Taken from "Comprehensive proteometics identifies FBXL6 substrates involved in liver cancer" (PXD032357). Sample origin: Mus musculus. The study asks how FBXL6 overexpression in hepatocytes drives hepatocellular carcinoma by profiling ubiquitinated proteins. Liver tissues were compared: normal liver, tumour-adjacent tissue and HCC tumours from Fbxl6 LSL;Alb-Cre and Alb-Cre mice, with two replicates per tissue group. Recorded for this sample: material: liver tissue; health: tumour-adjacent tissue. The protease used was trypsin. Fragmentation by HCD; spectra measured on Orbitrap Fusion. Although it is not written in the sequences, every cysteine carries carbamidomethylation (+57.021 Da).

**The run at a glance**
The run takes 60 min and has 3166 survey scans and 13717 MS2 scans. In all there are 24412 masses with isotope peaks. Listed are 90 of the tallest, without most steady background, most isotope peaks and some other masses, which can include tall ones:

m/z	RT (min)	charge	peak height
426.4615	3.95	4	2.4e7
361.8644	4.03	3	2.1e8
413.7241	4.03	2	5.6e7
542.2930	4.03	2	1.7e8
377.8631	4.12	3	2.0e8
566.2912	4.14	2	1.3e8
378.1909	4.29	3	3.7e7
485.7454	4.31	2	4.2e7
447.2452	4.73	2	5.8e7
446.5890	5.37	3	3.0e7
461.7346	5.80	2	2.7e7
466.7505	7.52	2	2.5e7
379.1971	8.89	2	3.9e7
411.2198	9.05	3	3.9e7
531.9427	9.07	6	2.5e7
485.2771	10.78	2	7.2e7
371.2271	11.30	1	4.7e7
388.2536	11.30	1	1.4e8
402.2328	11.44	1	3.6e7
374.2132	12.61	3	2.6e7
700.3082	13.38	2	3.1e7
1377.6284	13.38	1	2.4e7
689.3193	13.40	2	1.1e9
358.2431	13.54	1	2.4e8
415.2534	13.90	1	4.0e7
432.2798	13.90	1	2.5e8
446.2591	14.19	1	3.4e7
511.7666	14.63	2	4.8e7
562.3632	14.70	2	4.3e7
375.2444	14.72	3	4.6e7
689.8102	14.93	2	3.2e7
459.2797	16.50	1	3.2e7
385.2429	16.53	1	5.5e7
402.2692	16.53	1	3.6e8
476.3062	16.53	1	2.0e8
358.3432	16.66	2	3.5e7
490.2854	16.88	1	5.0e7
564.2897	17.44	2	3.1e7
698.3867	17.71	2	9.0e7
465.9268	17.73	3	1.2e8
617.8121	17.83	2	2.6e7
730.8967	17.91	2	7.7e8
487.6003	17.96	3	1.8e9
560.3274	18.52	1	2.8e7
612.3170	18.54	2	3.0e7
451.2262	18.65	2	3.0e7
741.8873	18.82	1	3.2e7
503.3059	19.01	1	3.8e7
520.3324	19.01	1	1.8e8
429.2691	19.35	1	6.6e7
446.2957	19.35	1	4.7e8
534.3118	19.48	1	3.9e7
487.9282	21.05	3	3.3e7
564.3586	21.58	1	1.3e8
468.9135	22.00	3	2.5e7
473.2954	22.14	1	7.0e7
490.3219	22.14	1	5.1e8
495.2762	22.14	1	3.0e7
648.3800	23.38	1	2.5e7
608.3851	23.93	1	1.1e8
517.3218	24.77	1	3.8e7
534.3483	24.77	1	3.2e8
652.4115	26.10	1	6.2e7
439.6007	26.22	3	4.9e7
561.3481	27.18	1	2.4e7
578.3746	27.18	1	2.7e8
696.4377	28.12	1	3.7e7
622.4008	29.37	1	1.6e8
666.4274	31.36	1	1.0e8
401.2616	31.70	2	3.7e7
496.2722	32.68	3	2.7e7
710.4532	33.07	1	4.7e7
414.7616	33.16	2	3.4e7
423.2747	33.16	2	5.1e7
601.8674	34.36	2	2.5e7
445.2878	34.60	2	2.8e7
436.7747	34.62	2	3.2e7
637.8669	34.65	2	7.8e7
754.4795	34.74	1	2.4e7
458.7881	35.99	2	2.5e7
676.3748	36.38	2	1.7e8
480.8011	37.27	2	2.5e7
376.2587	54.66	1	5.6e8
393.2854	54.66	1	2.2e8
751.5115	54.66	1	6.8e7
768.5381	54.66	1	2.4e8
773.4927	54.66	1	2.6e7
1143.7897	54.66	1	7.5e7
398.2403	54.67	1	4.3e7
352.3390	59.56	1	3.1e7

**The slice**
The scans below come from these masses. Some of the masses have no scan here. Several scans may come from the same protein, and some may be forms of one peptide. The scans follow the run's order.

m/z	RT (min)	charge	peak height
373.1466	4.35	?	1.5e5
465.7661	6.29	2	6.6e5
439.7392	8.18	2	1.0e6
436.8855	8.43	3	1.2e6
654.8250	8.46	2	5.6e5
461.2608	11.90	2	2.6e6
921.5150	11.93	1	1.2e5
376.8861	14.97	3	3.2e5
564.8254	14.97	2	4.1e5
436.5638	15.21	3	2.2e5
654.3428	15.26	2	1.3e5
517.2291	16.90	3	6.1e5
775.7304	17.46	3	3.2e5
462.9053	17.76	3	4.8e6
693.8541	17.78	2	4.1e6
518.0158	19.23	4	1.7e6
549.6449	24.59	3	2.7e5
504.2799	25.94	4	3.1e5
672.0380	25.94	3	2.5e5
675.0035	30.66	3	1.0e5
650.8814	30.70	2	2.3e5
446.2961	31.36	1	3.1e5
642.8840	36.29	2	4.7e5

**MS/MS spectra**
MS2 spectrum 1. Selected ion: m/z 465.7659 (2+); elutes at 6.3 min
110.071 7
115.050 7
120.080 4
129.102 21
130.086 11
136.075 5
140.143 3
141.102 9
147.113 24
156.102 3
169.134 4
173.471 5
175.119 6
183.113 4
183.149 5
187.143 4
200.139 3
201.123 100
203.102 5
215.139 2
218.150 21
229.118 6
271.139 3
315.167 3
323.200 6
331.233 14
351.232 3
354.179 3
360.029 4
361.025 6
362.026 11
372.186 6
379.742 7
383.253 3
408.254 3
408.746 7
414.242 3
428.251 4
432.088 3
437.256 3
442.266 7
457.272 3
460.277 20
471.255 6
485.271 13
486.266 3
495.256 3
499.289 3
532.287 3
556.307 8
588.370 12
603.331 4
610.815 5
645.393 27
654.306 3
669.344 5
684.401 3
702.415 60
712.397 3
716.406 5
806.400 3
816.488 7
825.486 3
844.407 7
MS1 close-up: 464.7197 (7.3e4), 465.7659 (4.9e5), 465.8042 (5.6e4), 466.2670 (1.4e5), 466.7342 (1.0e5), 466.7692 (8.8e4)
Annotated peaks:
mz,ion
201.123,a(2)
702.415,y(5)
147.113,y(1)
129.102,y(1)-H2O
218.150,y(2)
460.277,y(4)
331.233,y(3)
485.271,IK[+114.0429]E internal
130.086,y(1)-NH3
556.307,K[+114.0429]EIA internal
442.266,y(4)-H2O
372.186,K[+114.0429]E internal
471.255,b(3)
229.118,b(2)
200.139,y(2)-H2O
354.179,K[+114.0429]E-H2O internal
684.401,y(5)-H2O
408.254,y(6)^2
ID: DIK[+114.0429]EIAK
Confidence: 99%
Runners-up: nothing close

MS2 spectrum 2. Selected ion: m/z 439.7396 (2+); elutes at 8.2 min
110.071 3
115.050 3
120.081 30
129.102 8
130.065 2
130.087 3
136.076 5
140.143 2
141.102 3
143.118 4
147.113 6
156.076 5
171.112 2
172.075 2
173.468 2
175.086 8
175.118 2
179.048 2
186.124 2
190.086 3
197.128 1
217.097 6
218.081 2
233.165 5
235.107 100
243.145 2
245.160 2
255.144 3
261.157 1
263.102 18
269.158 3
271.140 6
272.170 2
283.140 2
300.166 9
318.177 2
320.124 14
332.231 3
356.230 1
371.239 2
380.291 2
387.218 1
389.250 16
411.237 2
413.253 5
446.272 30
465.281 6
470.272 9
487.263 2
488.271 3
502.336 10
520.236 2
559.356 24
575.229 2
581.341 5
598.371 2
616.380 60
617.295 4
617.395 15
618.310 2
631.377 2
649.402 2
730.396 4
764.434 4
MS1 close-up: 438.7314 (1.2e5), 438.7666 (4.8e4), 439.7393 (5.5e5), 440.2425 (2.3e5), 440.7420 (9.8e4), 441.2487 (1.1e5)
Annotated peaks:
mz,ion
235.107,a(2)
616.380,y(5)
446.272,y(3)
120.081,imm F
559.356,y(4)
263.102,b(2)
389.250,y(2)
320.124,b(3)
470.272,GLGK[+114.0429] internal
300.166,GK[+114.0429] internal
129.102,y(1)-H2O
147.113,y(1)
413.253,LGK[+114.0429] internal
143.118,GL-CO internal
130.087,y(1)-NH3
171.112,GL internal
272.170,GK[+114.0429]-CO internal
371.239,y(2)-H2O
ID: DFGLGK[+114.0429]K
Confidence: 99%
Runners-up: nothing close

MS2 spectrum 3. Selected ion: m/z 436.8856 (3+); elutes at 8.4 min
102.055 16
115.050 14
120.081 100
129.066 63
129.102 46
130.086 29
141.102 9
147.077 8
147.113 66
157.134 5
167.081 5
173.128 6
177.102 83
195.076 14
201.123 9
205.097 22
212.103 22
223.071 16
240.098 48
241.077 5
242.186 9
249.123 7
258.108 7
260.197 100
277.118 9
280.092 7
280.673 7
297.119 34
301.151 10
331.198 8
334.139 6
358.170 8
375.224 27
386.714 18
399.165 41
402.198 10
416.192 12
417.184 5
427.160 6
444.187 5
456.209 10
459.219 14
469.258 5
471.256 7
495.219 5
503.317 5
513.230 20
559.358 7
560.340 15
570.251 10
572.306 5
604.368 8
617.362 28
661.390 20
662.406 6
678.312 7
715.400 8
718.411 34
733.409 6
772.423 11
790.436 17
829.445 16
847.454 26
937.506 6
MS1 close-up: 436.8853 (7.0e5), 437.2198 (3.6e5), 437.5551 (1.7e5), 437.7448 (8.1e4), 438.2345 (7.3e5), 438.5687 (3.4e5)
Annotated peaks:
mz,ion
120.081,imm F
260.197,y(2)
177.102,GF-CO internal
147.113,y(1)
240.098,b(2)-H2O
129.102,y(1)-H2O
297.119,b(3)-H2O
718.411,y(5)
130.086,y(1)-NH3
617.362,y(4)
375.224,y(3)
847.454,y(6)
205.097,GF internal
829.445,y(6)-H2O
102.055,a(1)
459.219,TK[+114.0429]D internal
242.186,y(2)-H2O
277.118,FE internal
358.170,K[+114.0429]D internal
471.256,K[+114.0429]DI internal
249.123,FE-CO internal
258.108,b(2)
334.139,GFE internal
572.306,TK[+114.0429]DI internal
444.187,b(4)-H2O
ID: EQGFETK[+114.0429]DIK
Confidence: 99%
Runners-up: nothing close

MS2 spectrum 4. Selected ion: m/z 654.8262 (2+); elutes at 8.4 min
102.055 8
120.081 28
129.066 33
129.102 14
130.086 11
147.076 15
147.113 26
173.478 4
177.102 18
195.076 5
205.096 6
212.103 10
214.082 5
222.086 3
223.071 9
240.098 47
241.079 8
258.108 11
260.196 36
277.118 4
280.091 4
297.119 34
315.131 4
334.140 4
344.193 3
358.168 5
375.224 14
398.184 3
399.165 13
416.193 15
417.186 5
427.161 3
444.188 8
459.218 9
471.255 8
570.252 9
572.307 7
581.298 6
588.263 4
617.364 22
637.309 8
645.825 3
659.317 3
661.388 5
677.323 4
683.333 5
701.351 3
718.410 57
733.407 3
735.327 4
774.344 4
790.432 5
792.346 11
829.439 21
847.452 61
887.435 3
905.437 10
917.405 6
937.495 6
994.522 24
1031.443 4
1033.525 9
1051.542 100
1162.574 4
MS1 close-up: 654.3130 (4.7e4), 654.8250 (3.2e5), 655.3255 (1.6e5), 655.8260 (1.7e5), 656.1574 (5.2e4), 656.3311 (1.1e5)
The same neutral mass as scan 3, at another charge and at about the same time. Shared peaks include scan 3's b(2), y(1), y(2), y(3), y(4), y(5) and y(6).
Annotated peaks:
mz,ion
1051.542,y(8)
847.452,y(6)
718.410,y(5)
240.098,b(2)-H2O
260.196,y(2)
297.119,b(3)-H2O
120.081,imm F
147.113,y(1)
994.522,y(7)
617.364,y(4)
829.439,y(6)-H2O
177.102,GF-CO internal
129.102,y(1)-H2O
375.224,y(3)
258.108,b(2)
130.086,y(1)-NH3
459.218,TK[+114.0429]D internal
1033.525,y(8)-H2O
241.079,b(2)-NH3
444.188,b(4)-H2O
471.255,K[+114.0429]DI internal
102.055,a(1)
572.307,TK[+114.0429]DI internal
205.096,GF internal
917.405,b(7)-NH3
581.298,y(9)-H2O^2
315.131,b(3)
1031.443,b(8)-H2O
334.140,GFE internal
1162.574,y(9)-NH3
277.118,FE internal
588.263,ETK[+114.0429]D internal
344.193,TK[+114.0429] internal
645.825,precursor-H2O^2
ID: EQGFETK[+114.0429]DIK
Confidence: 99%
Runners-up: nothing close

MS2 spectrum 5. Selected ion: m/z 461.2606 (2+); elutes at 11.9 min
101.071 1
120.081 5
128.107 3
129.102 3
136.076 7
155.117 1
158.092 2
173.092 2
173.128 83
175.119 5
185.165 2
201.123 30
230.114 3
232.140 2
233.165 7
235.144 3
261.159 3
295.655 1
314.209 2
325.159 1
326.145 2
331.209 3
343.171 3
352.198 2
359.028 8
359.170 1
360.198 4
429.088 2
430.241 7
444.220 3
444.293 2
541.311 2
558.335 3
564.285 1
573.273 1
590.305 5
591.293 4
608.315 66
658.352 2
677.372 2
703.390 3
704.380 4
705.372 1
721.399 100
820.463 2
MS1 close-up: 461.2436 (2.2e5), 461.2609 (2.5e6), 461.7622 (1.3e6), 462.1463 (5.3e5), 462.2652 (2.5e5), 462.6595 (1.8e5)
Annotated peaks:
mz,ion
721.399,y(6)
173.128,a(2)
608.315,y(5)
201.123,b(2)
233.165,IF-CO internal
175.119,y(1)
120.081,imm F
590.305,y(5)-H2O
360.198,y(3)
591.293,y(5)-NH3
261.159,IF internal
444.220,y(4)-NH3
703.390,y(6)-H2O
230.114,TQ internal
343.171,y(3)-NH3
232.140,y(2)
314.209,b(3)
352.198,y(6)-H2O^2
158.092,y(1)-NH3
820.463,y(7)
101.071,imm Q
295.655,y(5)-H2O^2
ID: TVIFTQGR
Confidence: 99%
Runners-up: nothing close

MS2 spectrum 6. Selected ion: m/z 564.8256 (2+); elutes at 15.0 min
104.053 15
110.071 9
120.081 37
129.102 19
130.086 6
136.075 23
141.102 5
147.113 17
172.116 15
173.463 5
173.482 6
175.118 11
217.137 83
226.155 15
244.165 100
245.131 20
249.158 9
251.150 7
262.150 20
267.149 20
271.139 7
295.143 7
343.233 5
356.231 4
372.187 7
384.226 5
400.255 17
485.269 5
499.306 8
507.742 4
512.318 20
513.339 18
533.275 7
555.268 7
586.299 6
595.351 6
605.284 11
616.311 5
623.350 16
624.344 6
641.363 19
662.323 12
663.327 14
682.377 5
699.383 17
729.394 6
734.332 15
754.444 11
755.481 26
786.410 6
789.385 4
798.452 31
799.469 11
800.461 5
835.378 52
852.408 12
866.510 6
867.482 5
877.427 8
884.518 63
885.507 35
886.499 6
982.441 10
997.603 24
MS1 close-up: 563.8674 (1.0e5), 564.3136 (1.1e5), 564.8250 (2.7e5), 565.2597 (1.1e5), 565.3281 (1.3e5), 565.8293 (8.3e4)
Annotated peaks:
mz,ion
244.165,y(2)
217.137,a(2)
884.518,y(7)
755.481,y(6)
997.603,y(8)
512.318,K[+114.0429]LGV internal
245.131,b(2)
129.102,y(1)-H2O
513.339,y(5)
400.255,y(4)
147.113,y(1)
104.053,imm M
226.155,y(2)-H2O
499.306,y(8)^2
372.187,EK[+114.0429] internal
130.086,y(1)-NH3
786.410,b(6)
729.394,b(5)
866.510,y(7)-H2O
343.233,y(3)
616.311,b(4)
867.482,b(7)-H2O
485.269,LEK[+114.0429] internal
356.231,K[+114.0429]L internal
ID: MLEK[+114.0429]LGVPK
Confidence: 99%
Runners-up: nothing close

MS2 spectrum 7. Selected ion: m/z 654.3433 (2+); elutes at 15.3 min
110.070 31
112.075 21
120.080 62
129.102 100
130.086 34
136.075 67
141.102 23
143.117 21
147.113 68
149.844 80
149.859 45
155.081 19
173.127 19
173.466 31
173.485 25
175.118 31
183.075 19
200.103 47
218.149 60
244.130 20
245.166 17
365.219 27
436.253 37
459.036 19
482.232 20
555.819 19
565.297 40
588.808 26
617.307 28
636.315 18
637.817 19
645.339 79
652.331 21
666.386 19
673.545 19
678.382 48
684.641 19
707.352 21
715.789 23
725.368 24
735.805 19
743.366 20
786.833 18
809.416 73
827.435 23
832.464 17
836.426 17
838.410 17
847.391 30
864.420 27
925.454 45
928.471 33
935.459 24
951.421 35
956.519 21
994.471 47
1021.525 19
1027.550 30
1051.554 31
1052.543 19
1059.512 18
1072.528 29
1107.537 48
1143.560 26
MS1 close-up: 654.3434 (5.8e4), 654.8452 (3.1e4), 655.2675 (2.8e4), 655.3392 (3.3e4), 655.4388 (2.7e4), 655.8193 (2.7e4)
Annotated peaks:
mz,ion
129.102,y(1)-H2O
645.339,precursor-H2O^2
809.416,y(7)
147.113,y(1)
120.080,imm F
218.149,y(2)
678.382,y(6)
925.454,b(7)-H2O
565.297,y(5)
436.253,y(4)
130.086,y(1)-NH3
1051.554,y(8)
1072.528,b(8)-H2O
365.219,y(3)
1143.560,b(9)-H2O
725.368,b(5)-H2O
482.232,b(3)-NH3
ID: QQK[+114.0429]MLEAFAK
Confidence: 99%
Runners-up: nothing close

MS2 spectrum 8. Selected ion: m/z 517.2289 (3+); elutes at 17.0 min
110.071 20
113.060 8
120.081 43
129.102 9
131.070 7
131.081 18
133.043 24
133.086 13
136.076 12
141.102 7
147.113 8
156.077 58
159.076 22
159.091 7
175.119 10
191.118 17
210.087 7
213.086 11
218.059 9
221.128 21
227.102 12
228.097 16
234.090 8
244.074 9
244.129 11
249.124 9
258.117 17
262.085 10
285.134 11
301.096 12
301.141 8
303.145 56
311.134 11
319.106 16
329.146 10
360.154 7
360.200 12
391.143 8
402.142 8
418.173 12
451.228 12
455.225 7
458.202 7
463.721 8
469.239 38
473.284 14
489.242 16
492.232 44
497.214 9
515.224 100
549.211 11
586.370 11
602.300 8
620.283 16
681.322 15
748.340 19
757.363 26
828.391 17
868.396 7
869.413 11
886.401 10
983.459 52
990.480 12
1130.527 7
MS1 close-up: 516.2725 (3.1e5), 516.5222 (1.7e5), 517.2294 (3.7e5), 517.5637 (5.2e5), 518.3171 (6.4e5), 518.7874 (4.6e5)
Annotated peaks:
mz,ion
515.224,y(4)
156.077,y(1)
303.145,y(2)
983.459,y(7)
492.232,y(7)^2
120.081,imm F
469.239,PEK[+114.0429] internal
757.363,y(5)
133.043,imm C(cam)
159.076,b(2)
221.128,TF-CO internal
110.071,imm H
131.081,a(2)
258.117,y(4)^2
828.391,PEK[+114.0429]PDF internal
319.106,b(3)
681.322,PEK[+114.0429]PD internal
451.228,PEK[+114.0429]-H2O internal
301.096,b(3)-H2O
227.102,PE internal
418.173,y(3)
285.134,y(2)-H2O
213.086,PD internal
549.211,b(5)-H2O
262.085,CT internal
886.401,y(6)
497.214,y(4)-H2O
244.074,CT-H2O internal
249.124,TF internal
218.059,GC internal
402.142,b(4)-H2O
234.090,CT-CO internal
868.396,y(6)-H2O
1130.527,y(8)
360.154,PDF internal
455.225,K[+114.0429]PD internal
ID: TGCTFPEK[+114.0429]PDFH
Confidence: 99%
Runners-up: nothing close

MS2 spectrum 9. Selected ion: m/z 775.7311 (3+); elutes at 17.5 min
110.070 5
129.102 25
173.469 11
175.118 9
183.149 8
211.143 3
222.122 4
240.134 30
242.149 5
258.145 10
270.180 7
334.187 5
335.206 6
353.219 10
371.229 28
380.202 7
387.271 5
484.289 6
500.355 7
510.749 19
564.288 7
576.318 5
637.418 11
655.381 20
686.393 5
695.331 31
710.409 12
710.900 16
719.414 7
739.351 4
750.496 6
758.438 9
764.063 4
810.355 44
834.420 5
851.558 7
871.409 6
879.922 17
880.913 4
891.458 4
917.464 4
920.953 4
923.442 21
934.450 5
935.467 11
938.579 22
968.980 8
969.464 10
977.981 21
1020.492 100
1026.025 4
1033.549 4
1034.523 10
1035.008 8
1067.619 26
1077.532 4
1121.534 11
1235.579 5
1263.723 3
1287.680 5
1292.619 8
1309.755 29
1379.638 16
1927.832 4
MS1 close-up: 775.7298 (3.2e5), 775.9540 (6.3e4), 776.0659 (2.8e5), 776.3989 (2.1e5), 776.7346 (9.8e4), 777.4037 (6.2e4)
Annotated peaks:
mz,ion
1020.492,y(8)
810.355,y(6)
695.331,y(5)
240.134,b(2)-H2O
371.229,b(3)
977.981,y(16)^2
923.442,y(7)
510.749,y(8)^2
879.922,y(14)^2
1379.638,y(12)
1121.534,y(9)
353.219,b(3)-H2O
1034.523,y(17)^2
258.145,b(2)
969.464,y(16)-NH3^2
175.118,y(1)
968.980,y(16)-H2O^2
183.149,LP-CO internal
380.202,HK[+114.0429] internal
564.288,y(4)
871.409,y(14)-NH3^2
110.070,imm H
686.393,b(6)-H2O
1235.579,y(10)
334.187,PVH internal
1287.680,b(11)-H2O
211.143,LP internal
ID: EKLPVHK[+114.0429]SGNTPLDMNQFR
Confidence: 99%
Runners-up: nothing close

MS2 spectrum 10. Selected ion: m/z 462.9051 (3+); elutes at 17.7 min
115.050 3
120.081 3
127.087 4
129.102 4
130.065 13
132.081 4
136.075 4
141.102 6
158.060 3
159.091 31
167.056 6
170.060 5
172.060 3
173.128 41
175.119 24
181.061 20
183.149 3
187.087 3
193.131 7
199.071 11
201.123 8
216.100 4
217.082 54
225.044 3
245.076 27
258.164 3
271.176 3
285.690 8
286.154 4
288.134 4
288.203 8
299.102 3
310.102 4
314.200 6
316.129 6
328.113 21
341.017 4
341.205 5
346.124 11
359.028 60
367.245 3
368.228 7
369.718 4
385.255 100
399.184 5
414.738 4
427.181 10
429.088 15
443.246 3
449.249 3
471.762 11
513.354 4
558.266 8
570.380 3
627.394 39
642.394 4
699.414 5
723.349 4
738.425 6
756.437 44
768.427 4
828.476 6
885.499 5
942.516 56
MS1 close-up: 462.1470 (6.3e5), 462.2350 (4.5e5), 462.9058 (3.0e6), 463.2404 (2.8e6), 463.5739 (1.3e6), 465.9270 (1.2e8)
Annotated peaks:
mz,ion
385.255,y(3)
942.516,y(6)
217.082,a(2)
756.437,y(5)
173.128,TV-CO internal
627.394,y(4)
159.091,imm W
245.076,b(2)
175.119,y(1)
328.113,b(3)-H2O
471.762,y(6)^2
346.124,b(3)
427.181,b(4)-H2O
558.266,WEK[+114.0429] internal
201.123,TV internal
288.203,y(2)
193.131,y(3)^2
368.228,y(3)-NH3
316.129,WE internal
314.200,y(4)^2
738.425,y(5)-H2O
369.718,y(5)-H2O^2
286.154,VW internal
288.134,WE-CO internal
367.245,y(3)-H2O
271.176,y(2)-NH3
ID: DETVWEK[+114.0429]PLR
Confidence: 99%
Runners-up: nothing close

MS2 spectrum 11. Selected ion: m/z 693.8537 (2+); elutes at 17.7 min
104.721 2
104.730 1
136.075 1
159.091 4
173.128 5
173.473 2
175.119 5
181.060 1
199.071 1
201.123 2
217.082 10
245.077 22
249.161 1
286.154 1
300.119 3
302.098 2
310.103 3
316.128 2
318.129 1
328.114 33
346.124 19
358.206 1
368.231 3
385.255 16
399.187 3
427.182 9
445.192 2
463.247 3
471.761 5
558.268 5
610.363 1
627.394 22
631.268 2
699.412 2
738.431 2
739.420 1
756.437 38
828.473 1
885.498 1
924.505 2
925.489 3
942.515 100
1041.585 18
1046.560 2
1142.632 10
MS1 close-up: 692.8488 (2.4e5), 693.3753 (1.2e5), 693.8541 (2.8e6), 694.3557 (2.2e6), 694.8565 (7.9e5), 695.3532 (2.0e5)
The same neutral mass as scan 10, in a different charge state and at about the same time. Recurring here: scan 10's b(2), b(3), y(1), y(3), y(4), y(5), y(6) and y(6)^2.
Annotated peaks:
mz,ion
942.515,y(6)
756.437,y(5)
328.114,b(3)-H2O
627.394,y(4)
245.077,b(2)
346.124,b(3)
1041.585,y(7)
385.255,y(3)
217.082,a(2)
1142.632,y(8)
427.182,b(4)-H2O
173.128,TV-CO internal
558.268,WEK[+114.0429] internal
471.761,y(6)^2
175.119,y(1)
159.091,imm W
368.231,y(3)-NH3
925.489,y(6)-NH3
463.247,y(6)-NH3^2
738.431,y(5)-H2O
924.505,y(6)-H2O
631.268,b(5)
316.128,WE internal
445.192,b(4)
201.123,TV internal
318.129,a(3)
610.363,y(4)-NH3
286.154,VW internal
ID: DETVWEK[+114.0429]PLR
Confidence: 99%
Runners-up: nothing close

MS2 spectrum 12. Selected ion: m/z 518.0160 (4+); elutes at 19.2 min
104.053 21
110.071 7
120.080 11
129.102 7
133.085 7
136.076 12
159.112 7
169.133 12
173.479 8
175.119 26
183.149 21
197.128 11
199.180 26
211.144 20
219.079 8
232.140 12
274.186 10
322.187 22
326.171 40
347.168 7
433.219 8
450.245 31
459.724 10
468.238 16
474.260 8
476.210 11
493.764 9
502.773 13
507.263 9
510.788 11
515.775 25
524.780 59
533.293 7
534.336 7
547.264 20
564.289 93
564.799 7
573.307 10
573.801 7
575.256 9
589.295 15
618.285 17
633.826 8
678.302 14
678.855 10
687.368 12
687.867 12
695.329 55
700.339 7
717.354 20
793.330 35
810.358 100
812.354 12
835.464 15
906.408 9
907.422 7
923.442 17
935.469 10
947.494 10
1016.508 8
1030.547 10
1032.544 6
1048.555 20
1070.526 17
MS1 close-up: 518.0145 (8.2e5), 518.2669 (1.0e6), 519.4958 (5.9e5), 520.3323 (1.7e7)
Annotated peaks:
mz,ion
810.358,y(6)
564.289,y(4)
524.780,b(9)^2
695.329,y(5)
326.171,PLD internal
793.330,y(6)-NH3
450.245,y(3)
175.119,y(1)
515.775,b(9)-H2O^2
322.187,y(2)
183.149,a(2)
104.053,imm M
1048.555,b(9)
547.264,y(4)-NH3
211.144,b(2)
923.442,y(7)
678.302,y(5)-NH3
687.867,b(12)^2 iso1
169.133,PV-CO internal
687.368,b(12)^2
120.080,imm F
197.128,PV internal
678.855,b(12)-NH3^2
1030.547,b(9)-H2O
573.307,b(10)^2
906.408,y(7)-NH3
474.260,b(8)^2
433.219,y(3)-NH3
564.799,b(10)-NH3^2
110.071,imm H
ID: LPVHK[+114.0429]SGNTPLDMNQFR isolated at M+1
Confidence: 99%
Runners-up: nothing close

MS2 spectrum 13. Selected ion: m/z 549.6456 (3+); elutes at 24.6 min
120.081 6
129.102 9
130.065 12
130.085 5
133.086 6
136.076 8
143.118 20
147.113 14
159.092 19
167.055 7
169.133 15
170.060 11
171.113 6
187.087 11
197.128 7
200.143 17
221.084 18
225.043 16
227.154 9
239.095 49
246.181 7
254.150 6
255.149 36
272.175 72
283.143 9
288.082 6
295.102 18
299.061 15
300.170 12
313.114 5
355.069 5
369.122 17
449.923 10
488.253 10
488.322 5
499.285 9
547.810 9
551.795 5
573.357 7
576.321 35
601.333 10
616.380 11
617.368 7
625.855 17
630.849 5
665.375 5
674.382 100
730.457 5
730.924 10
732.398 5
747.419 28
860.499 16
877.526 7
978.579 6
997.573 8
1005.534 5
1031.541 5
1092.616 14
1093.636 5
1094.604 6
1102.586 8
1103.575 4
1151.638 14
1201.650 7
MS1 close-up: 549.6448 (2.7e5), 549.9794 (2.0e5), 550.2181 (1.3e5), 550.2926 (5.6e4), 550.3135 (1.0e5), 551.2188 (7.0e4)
Annotated peaks:
mz,ion
674.382,y(12)^2
272.175,a(2)
576.321,y(10)^2
747.419,y(6)
143.118,AV-CO internal
159.092,imm W
625.855,y(11)^2
860.499,y(7)
169.133,PV-CO internal
147.113,y(1)
1151.638,y(10)
300.170,b(2)
616.380,y(5)
730.924,y(13)^2
449.923,y(12)^3
547.810,y(9)^2
129.102,y(1)-H2O
499.285,y(8)^2
246.181,y(2)
197.128,PV internal
1094.604,y(9)
254.150,PVG internal
171.113,AV internal
130.085,y(1)-NH3
1031.541,b(9)
ID: WLPVGPHIMGK[+114.0429]AVK
Confidence: 99%
Runners-up: nothing close

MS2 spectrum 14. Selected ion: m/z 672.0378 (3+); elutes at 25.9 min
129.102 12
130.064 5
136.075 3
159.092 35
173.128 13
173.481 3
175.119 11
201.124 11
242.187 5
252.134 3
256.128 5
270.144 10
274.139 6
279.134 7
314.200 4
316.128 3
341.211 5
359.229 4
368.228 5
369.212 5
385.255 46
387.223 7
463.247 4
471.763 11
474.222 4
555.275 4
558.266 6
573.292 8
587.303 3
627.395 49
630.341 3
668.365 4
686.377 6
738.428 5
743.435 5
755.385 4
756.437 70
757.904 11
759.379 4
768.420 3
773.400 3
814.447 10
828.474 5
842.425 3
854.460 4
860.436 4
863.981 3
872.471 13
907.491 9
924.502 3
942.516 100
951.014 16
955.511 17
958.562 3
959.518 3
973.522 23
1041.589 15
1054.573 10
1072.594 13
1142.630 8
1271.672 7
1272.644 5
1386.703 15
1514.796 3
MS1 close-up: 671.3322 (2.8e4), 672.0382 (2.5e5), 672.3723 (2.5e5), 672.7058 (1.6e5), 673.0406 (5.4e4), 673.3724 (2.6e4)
Against scan 10, the neutral mass is about 627.40 Da heavier. Recurring here: scan 10's y(1), y(3), y(4), y(4)^2, y(5), y(6) and y(6)^2. Shifted by that mass: that scan's b(2) to 872.471 (b(8) here), b(3) to 973.522 (b(9) here).
Annotated peaks:
mz,ion
942.516,y(6)
756.437,y(5)
627.395,y(4)
385.255,y(3)
159.092,imm W
973.522,b(9)
955.511,b(9)-H2O
951.014,y(15)^2
1386.703,y(10)
1041.589,y(7)
1072.594,b(10)
173.128,a(2)
872.471,b(8)
201.124,b(2)
175.119,y(1)
471.763,y(6)^2
757.904,y(11)^2
1054.573,b(10)-H2O
270.144,b(3)-H2O
814.447,y(12)^2
907.491,y(14)^2
1142.630,y(8)
1271.672,y(9)
387.223,b(4)
558.266,WEK[+114.0429] internal
274.139,SSV internal
242.187,LK internal
743.435,b(7)
738.428,y(5)-H2O
369.212,b(4)-H2O
256.128,SSV-H2O internal
368.228,y(3)-NH3
463.247,y(6)-NH3^2
359.229,a(4)
854.460,b(8)-H2O
474.222,KDET internal
314.200,y(4)^2
924.502,y(6)-H2O
1514.796,y(11)
863.981,y(13)^2
316.128,WE internal
ID: LSSVLKDETVWEK[+114.0429]PLR
Confidence: 99%
Runners-up: nothing close

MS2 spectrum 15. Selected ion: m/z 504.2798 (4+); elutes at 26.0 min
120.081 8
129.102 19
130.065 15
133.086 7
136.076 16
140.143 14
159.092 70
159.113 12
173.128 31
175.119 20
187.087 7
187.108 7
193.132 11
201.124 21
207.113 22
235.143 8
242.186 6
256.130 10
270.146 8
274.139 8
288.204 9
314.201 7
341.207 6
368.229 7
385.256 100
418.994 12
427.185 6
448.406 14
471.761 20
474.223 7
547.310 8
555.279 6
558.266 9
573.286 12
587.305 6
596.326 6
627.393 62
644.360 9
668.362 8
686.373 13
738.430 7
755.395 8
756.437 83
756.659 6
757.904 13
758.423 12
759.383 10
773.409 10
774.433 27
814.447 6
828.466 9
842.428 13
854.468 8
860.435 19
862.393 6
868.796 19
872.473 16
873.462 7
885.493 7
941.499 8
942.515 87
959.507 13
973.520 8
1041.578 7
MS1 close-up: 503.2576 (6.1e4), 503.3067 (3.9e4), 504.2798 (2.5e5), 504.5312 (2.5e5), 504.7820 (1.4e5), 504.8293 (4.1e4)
Same neutral mass as scan 14, at another charge and at about the same time. The peaks in common include scan 14's y(4), y(4)^2, y(5), y(6), y(6)^2, y(7), y(11)^2 and y(12)^2.
Annotated peaks:
mz,ion
385.256,y(3)
942.515,y(6)
756.437,y(5)
159.092,imm W
627.393,y(4)
173.128,a(2)
201.124,b(2)
175.119,y(1)
471.761,y(6)^2
872.473,b(8)
757.904,y(11)^2
159.113,SV-CO internal
193.132,y(3)^2
256.130,SSV-H2O internal
558.266,WEK[+114.0429] internal
288.204,y(2)
274.139,SSV internal
854.468,b(8)-H2O
973.520,b(9)
270.146,b(3)-H2O
474.223,KDET internal
1041.578,y(7)
314.201,y(4)^2
738.430,y(5)-H2O
368.229,y(3)-NH3
187.108,SV internal
242.186,LK internal
814.447,y(12)^2
ID: LSSVLKDETVWEK[+114.0429]PLR
Confidence: 99%
Runners-up: nothing close

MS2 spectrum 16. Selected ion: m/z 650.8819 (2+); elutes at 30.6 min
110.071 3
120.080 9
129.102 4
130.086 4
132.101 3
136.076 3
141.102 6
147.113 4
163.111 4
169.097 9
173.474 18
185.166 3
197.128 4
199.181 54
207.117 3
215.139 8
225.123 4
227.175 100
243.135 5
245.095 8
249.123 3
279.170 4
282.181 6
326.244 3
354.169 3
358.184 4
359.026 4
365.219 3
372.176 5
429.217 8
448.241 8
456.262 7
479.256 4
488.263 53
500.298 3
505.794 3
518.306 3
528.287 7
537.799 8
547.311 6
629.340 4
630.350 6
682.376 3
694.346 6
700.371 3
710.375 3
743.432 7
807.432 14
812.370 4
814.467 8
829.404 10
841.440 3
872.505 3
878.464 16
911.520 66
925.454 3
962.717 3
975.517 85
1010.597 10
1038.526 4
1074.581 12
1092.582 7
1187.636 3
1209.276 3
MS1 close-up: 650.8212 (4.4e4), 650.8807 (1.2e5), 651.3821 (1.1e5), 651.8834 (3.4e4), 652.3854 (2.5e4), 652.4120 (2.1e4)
Annotated peaks:
mz,ion
227.175,b(2)
975.517,y(9)
911.520,y(9)-CH4SO
199.181,a(2)
488.263,y(9)^2
878.464,y(8)
807.432,y(7)
1074.581,y(10)
169.097,PA internal
429.217,PALM[+15.9949] internal
448.241,y(4)
814.467,y(8)-CH4SO
537.799,y(10)^2
528.287,PALM[+15.9949]V internal
743.432,y(7)-CH4SO
456.262,y(9)-CH4SO^2
141.102,PA-CO internal
694.346,y(6)
282.181,PAL internal
547.311,y(5)
630.350,y(6)-CH4SO
129.102,y(1)-H2O
147.113,y(1)
197.128,VP internal
130.086,y(1)-NH3
479.256,y(9)-H2O^2
326.244,b(3)
505.794,y(10)-CH4SO^2
ID: ILVPALM[+15.9949]VTAEK
Confidence: 99%
Runners-up: nothing close

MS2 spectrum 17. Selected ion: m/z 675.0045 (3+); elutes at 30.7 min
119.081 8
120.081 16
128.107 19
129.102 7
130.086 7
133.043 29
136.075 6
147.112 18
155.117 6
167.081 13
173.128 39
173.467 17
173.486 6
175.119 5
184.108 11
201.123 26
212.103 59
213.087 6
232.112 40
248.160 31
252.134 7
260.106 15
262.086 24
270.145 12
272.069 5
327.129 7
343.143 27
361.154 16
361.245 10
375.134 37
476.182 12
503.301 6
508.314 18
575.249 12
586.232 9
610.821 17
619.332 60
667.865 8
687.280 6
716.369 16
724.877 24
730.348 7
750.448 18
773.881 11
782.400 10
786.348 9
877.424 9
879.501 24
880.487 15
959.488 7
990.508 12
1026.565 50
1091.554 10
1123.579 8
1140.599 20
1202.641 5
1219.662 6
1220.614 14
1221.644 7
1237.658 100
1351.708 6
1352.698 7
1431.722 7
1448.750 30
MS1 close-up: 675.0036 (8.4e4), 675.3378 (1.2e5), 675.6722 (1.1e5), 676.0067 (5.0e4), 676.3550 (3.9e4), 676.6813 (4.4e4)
Annotated peaks:
mz,ion
1237.658,y(9)
619.332,y(9)^2
212.103,PN internal
1026.565,y(7)
232.112,CV-CO internal
173.128,a(2)
375.134,CVD internal
248.160,y(2)
1448.750,y(11)
133.043,imm C(cam)
343.143,b(3)-H2O
201.123,b(2)
724.877,y(11)^2
262.086,TC internal
879.501,y(6)
1140.599,y(8)
508.314,y(4)
147.112,y(1)
750.448,y(5)
610.821,y(9)-NH3^2
716.369,y(11)-NH3^2
361.154,b(3)
120.081,imm F
260.106,CV internal
1220.614,y(9)-NH3
476.182,TCVD internal
575.249,b(5)
184.108,PN-CO internal
773.881,y(12)-NH3^2
361.245,y(3)
782.400,y(12)^2
786.348,b(7)
877.424,PNFEK[+114.0429]F internal
1123.579,y(8)-NH3
129.102,y(1)-H2O
730.348,PNFEK[+114.0429] internal
1431.722,y(11)-NH3
130.086,y(1)-NH3
327.129,DPN internal
1351.708,y(10)
503.301,K[+114.0429]FL internal
213.087,DP internal
1219.662,y(9)-H2O
ID: VTCVDPNPNFEK[+114.0429]FLTK
Confidence: 99%
Runners-up: nothing close

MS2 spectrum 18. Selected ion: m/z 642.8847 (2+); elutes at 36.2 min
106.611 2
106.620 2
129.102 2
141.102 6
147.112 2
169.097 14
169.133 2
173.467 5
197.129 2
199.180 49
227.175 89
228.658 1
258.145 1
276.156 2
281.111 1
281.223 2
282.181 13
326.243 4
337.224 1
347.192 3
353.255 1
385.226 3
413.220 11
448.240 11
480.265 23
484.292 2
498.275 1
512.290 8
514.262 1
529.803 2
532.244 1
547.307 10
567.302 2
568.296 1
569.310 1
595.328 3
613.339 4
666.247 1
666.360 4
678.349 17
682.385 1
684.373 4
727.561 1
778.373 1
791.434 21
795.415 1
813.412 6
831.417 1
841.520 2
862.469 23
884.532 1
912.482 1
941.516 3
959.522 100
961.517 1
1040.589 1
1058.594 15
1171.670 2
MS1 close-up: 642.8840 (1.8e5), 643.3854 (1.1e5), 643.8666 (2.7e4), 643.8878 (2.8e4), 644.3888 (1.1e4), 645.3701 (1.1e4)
Relative to scan 16, the neutral mass is about 15.99 Da lighter. The peaks in common include scan 16's b(2), b(3), y(1), y(4) and y(5). Shifted by that mass, divided by the ion's charge: scan 16's y(6) to 678.349, y(7) to 791.434, y(8) to 862.469, y(9) to 959.522, y(9)^2 to 480.265.
Annotated peaks:
mz,ion
959.522,y(9)
227.175,b(2)
199.180,a(2)
480.265,y(9)^2
862.469,y(8)
791.434,y(7)
678.349,y(6)
1058.594,y(10)
169.097,PA internal
282.181,PAL internal
448.240,y(4)
413.220,PALM internal
547.307,y(5)
512.290,PALMV internal
141.102,PA-CO internal
613.339,PALMVT internal
326.243,b(3)
347.192,y(3)
941.516,y(9)-H2O
1171.670,y(11)
276.156,y(2)
147.112,y(1)
529.803,y(10)^2
197.129,VP internal
129.102,y(1)-H2O
169.133,VP-CO internal
258.145,y(2)-H2O
1040.589,y(10)-H2O
ID: ILVPALMVTAEK
Confidence: 99%
Runners-up: nothing close

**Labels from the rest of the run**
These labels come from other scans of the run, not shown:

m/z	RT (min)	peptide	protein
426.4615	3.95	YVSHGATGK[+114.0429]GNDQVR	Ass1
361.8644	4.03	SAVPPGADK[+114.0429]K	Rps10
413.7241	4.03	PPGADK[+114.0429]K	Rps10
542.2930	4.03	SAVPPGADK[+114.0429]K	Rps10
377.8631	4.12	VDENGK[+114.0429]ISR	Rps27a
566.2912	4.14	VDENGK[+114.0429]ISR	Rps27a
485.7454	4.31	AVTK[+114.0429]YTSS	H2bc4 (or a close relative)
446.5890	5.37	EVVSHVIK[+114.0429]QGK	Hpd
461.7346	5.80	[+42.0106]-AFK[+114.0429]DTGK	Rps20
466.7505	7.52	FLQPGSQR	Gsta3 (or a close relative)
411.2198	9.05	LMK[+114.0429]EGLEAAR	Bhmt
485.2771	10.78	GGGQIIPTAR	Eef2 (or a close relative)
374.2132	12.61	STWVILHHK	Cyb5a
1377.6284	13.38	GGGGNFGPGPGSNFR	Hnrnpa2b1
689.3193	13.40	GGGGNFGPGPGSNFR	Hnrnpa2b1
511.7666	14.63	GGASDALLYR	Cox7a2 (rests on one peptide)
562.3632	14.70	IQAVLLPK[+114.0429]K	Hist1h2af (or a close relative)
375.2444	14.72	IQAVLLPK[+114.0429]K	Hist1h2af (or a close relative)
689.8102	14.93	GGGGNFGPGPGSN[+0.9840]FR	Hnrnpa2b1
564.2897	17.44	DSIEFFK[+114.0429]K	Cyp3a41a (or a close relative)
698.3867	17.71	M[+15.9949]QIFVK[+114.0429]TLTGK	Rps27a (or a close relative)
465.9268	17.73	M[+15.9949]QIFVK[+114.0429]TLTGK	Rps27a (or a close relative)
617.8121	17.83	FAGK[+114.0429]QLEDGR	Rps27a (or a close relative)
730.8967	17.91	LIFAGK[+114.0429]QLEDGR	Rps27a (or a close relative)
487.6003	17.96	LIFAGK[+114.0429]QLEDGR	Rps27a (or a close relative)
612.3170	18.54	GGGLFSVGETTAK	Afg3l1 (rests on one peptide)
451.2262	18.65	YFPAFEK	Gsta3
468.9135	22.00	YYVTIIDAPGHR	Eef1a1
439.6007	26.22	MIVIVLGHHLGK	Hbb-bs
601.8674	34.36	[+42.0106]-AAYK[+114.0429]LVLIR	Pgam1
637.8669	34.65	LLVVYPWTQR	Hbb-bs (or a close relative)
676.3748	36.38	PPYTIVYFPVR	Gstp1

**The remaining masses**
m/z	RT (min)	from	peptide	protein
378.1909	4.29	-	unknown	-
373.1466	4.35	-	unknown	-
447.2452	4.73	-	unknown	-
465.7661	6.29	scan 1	DIK[+114.0429]EIAK	Adk
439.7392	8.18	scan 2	DFGLGK[+114.0429]K	Cyp2d26
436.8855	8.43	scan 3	EQGFETK[+114.0429]DIK	Adk
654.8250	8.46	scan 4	EQGFETK[+114.0429]DIK	Adk
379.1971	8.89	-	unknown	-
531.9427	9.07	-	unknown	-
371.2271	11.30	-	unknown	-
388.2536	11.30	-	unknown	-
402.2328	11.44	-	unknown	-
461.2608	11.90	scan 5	TVIFTQGR	Adk
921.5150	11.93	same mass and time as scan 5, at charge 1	TVIFTQGR	Adk
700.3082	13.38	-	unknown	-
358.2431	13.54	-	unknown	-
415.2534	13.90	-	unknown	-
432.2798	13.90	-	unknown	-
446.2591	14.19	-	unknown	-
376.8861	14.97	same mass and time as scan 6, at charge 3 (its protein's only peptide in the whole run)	MLEK[+114.0429]LGVPK	Aif1 (rests on one peptide)
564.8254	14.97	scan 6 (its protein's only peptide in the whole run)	MLEK[+114.0429]LGVPK	Aif1 (rests on one peptide)
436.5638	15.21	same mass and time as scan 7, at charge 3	QQK[+114.0429]MLEAFAK	Crot
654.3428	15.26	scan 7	QQK[+114.0429]MLEAFAK	Crot
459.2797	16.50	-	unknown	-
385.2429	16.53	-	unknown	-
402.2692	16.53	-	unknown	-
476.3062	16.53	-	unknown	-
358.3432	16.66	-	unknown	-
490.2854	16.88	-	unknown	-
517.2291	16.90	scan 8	TGCTFPEK[+114.0429]PDFH	Adk
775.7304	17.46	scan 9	EKLPVHK[+114.0429]SGNTPLDMNQFR	Crot
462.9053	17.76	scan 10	DETVWEK[+114.0429]PLR	Cyp2d26 (or a close relative)
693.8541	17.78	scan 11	DETVWEK[+114.0429]PLR	Cyp2d26 (or a close relative)
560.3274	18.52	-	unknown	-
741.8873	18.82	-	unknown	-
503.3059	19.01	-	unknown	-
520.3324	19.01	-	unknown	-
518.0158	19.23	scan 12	LPVHK[+114.0429]SGNTPLDMNQFR isolated at M+1	Crot
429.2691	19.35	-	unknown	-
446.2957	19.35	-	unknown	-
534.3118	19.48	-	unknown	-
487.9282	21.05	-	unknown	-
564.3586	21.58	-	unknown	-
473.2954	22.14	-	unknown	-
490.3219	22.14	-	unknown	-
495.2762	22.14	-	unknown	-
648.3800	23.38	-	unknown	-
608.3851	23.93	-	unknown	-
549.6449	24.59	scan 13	WLPVGPHIMGK[+114.0429]AVK	Tmt1b
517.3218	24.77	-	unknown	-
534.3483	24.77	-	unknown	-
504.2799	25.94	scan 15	LSSVLKDETVWEK[+114.0429]PLR	Cyp2d26
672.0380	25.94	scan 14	LSSVLKDETVWEK[+114.0429]PLR	Cyp2d26
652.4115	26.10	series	probably a PEG-type polymer or detergent, in a series 44.026 Da apart in neutral mass	-
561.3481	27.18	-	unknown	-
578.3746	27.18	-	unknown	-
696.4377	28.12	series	probably a PEG-type polymer or detergent, in a series 44.026 Da apart in neutral mass	-
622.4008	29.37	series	probably a PEG-type polymer or detergent, in a series 44.026 Da apart in neutral mass	-
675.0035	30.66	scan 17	VTCVDPNPNFEK[+114.0429]FLTK	Tmt1b
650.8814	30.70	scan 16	ILVPALM[+15.9949]VTAEK	Ephx2
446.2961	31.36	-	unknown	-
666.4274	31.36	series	probably a PEG-type polymer or detergent, in a series 44.026 Da apart in neutral mass	-
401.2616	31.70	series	probably a PEG-type polymer or detergent, in a series 44.026 Da apart in neutral mass	-
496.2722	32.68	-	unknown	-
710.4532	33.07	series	probably a PEG-type polymer or detergent, in a series 44.026 Da apart in neutral mass	-
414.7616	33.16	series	probably a PEG-type polymer or detergent, in a series 44.026 Da apart in neutral mass	-
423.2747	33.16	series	probably a PEG-type polymer or detergent, in a series 44.026 Da apart in neutral mass	-
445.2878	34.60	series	probably a PEG-type polymer or detergent, in a series 44.026 Da apart in neutral mass	-
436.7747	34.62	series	probably a PEG-type polymer or detergent, in a series 44.026 Da apart in neutral mass	-
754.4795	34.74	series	probably a PEG-type polymer or detergent, in a series 44.026 Da apart in neutral mass	-
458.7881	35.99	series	probably a PEG-type polymer or detergent, in a series 44.026 Da apart in neutral mass	-
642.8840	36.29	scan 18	ILVPALMVTAEK	Ephx2
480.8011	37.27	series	probably a PEG-type polymer or detergent, in a series 44.026 Da apart in neutral mass	-
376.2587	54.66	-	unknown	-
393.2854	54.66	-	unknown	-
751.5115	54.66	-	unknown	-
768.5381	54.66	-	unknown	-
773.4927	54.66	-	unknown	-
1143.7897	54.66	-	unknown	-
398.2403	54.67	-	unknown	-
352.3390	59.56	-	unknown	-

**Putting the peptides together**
- Scans 1, 3, 4, 5 and 8: 4 peptides of Adenosine kinase (Adk, P55264). These scans cover residues 249-262, 277-284 and 350-361 of its 361 residues.
- Scans 2, 10, 11, 14 and 15: 3 peptides of Cytochrome P450 2D26 (Cyp2d26, Q8CIM7). These scans cover residues 144-150 and 402-417 of its 500 residues. 1 of the peptides could also come from a close relative.
- Scans 7, 9 and 12: 3 peptides of Peroxisomal carnitine O-octanoyltransferase (Crot, Q9DC50). These scans cover residues 142-160 and 480-489 of its 612 residues.
- Scans 13 and 17: 2 peptides of Thiol S-methyltransferase TMT1B (Tmt1b, Q9DD20). These scans cover residues 94-109 and 231-244 of its 244 residues.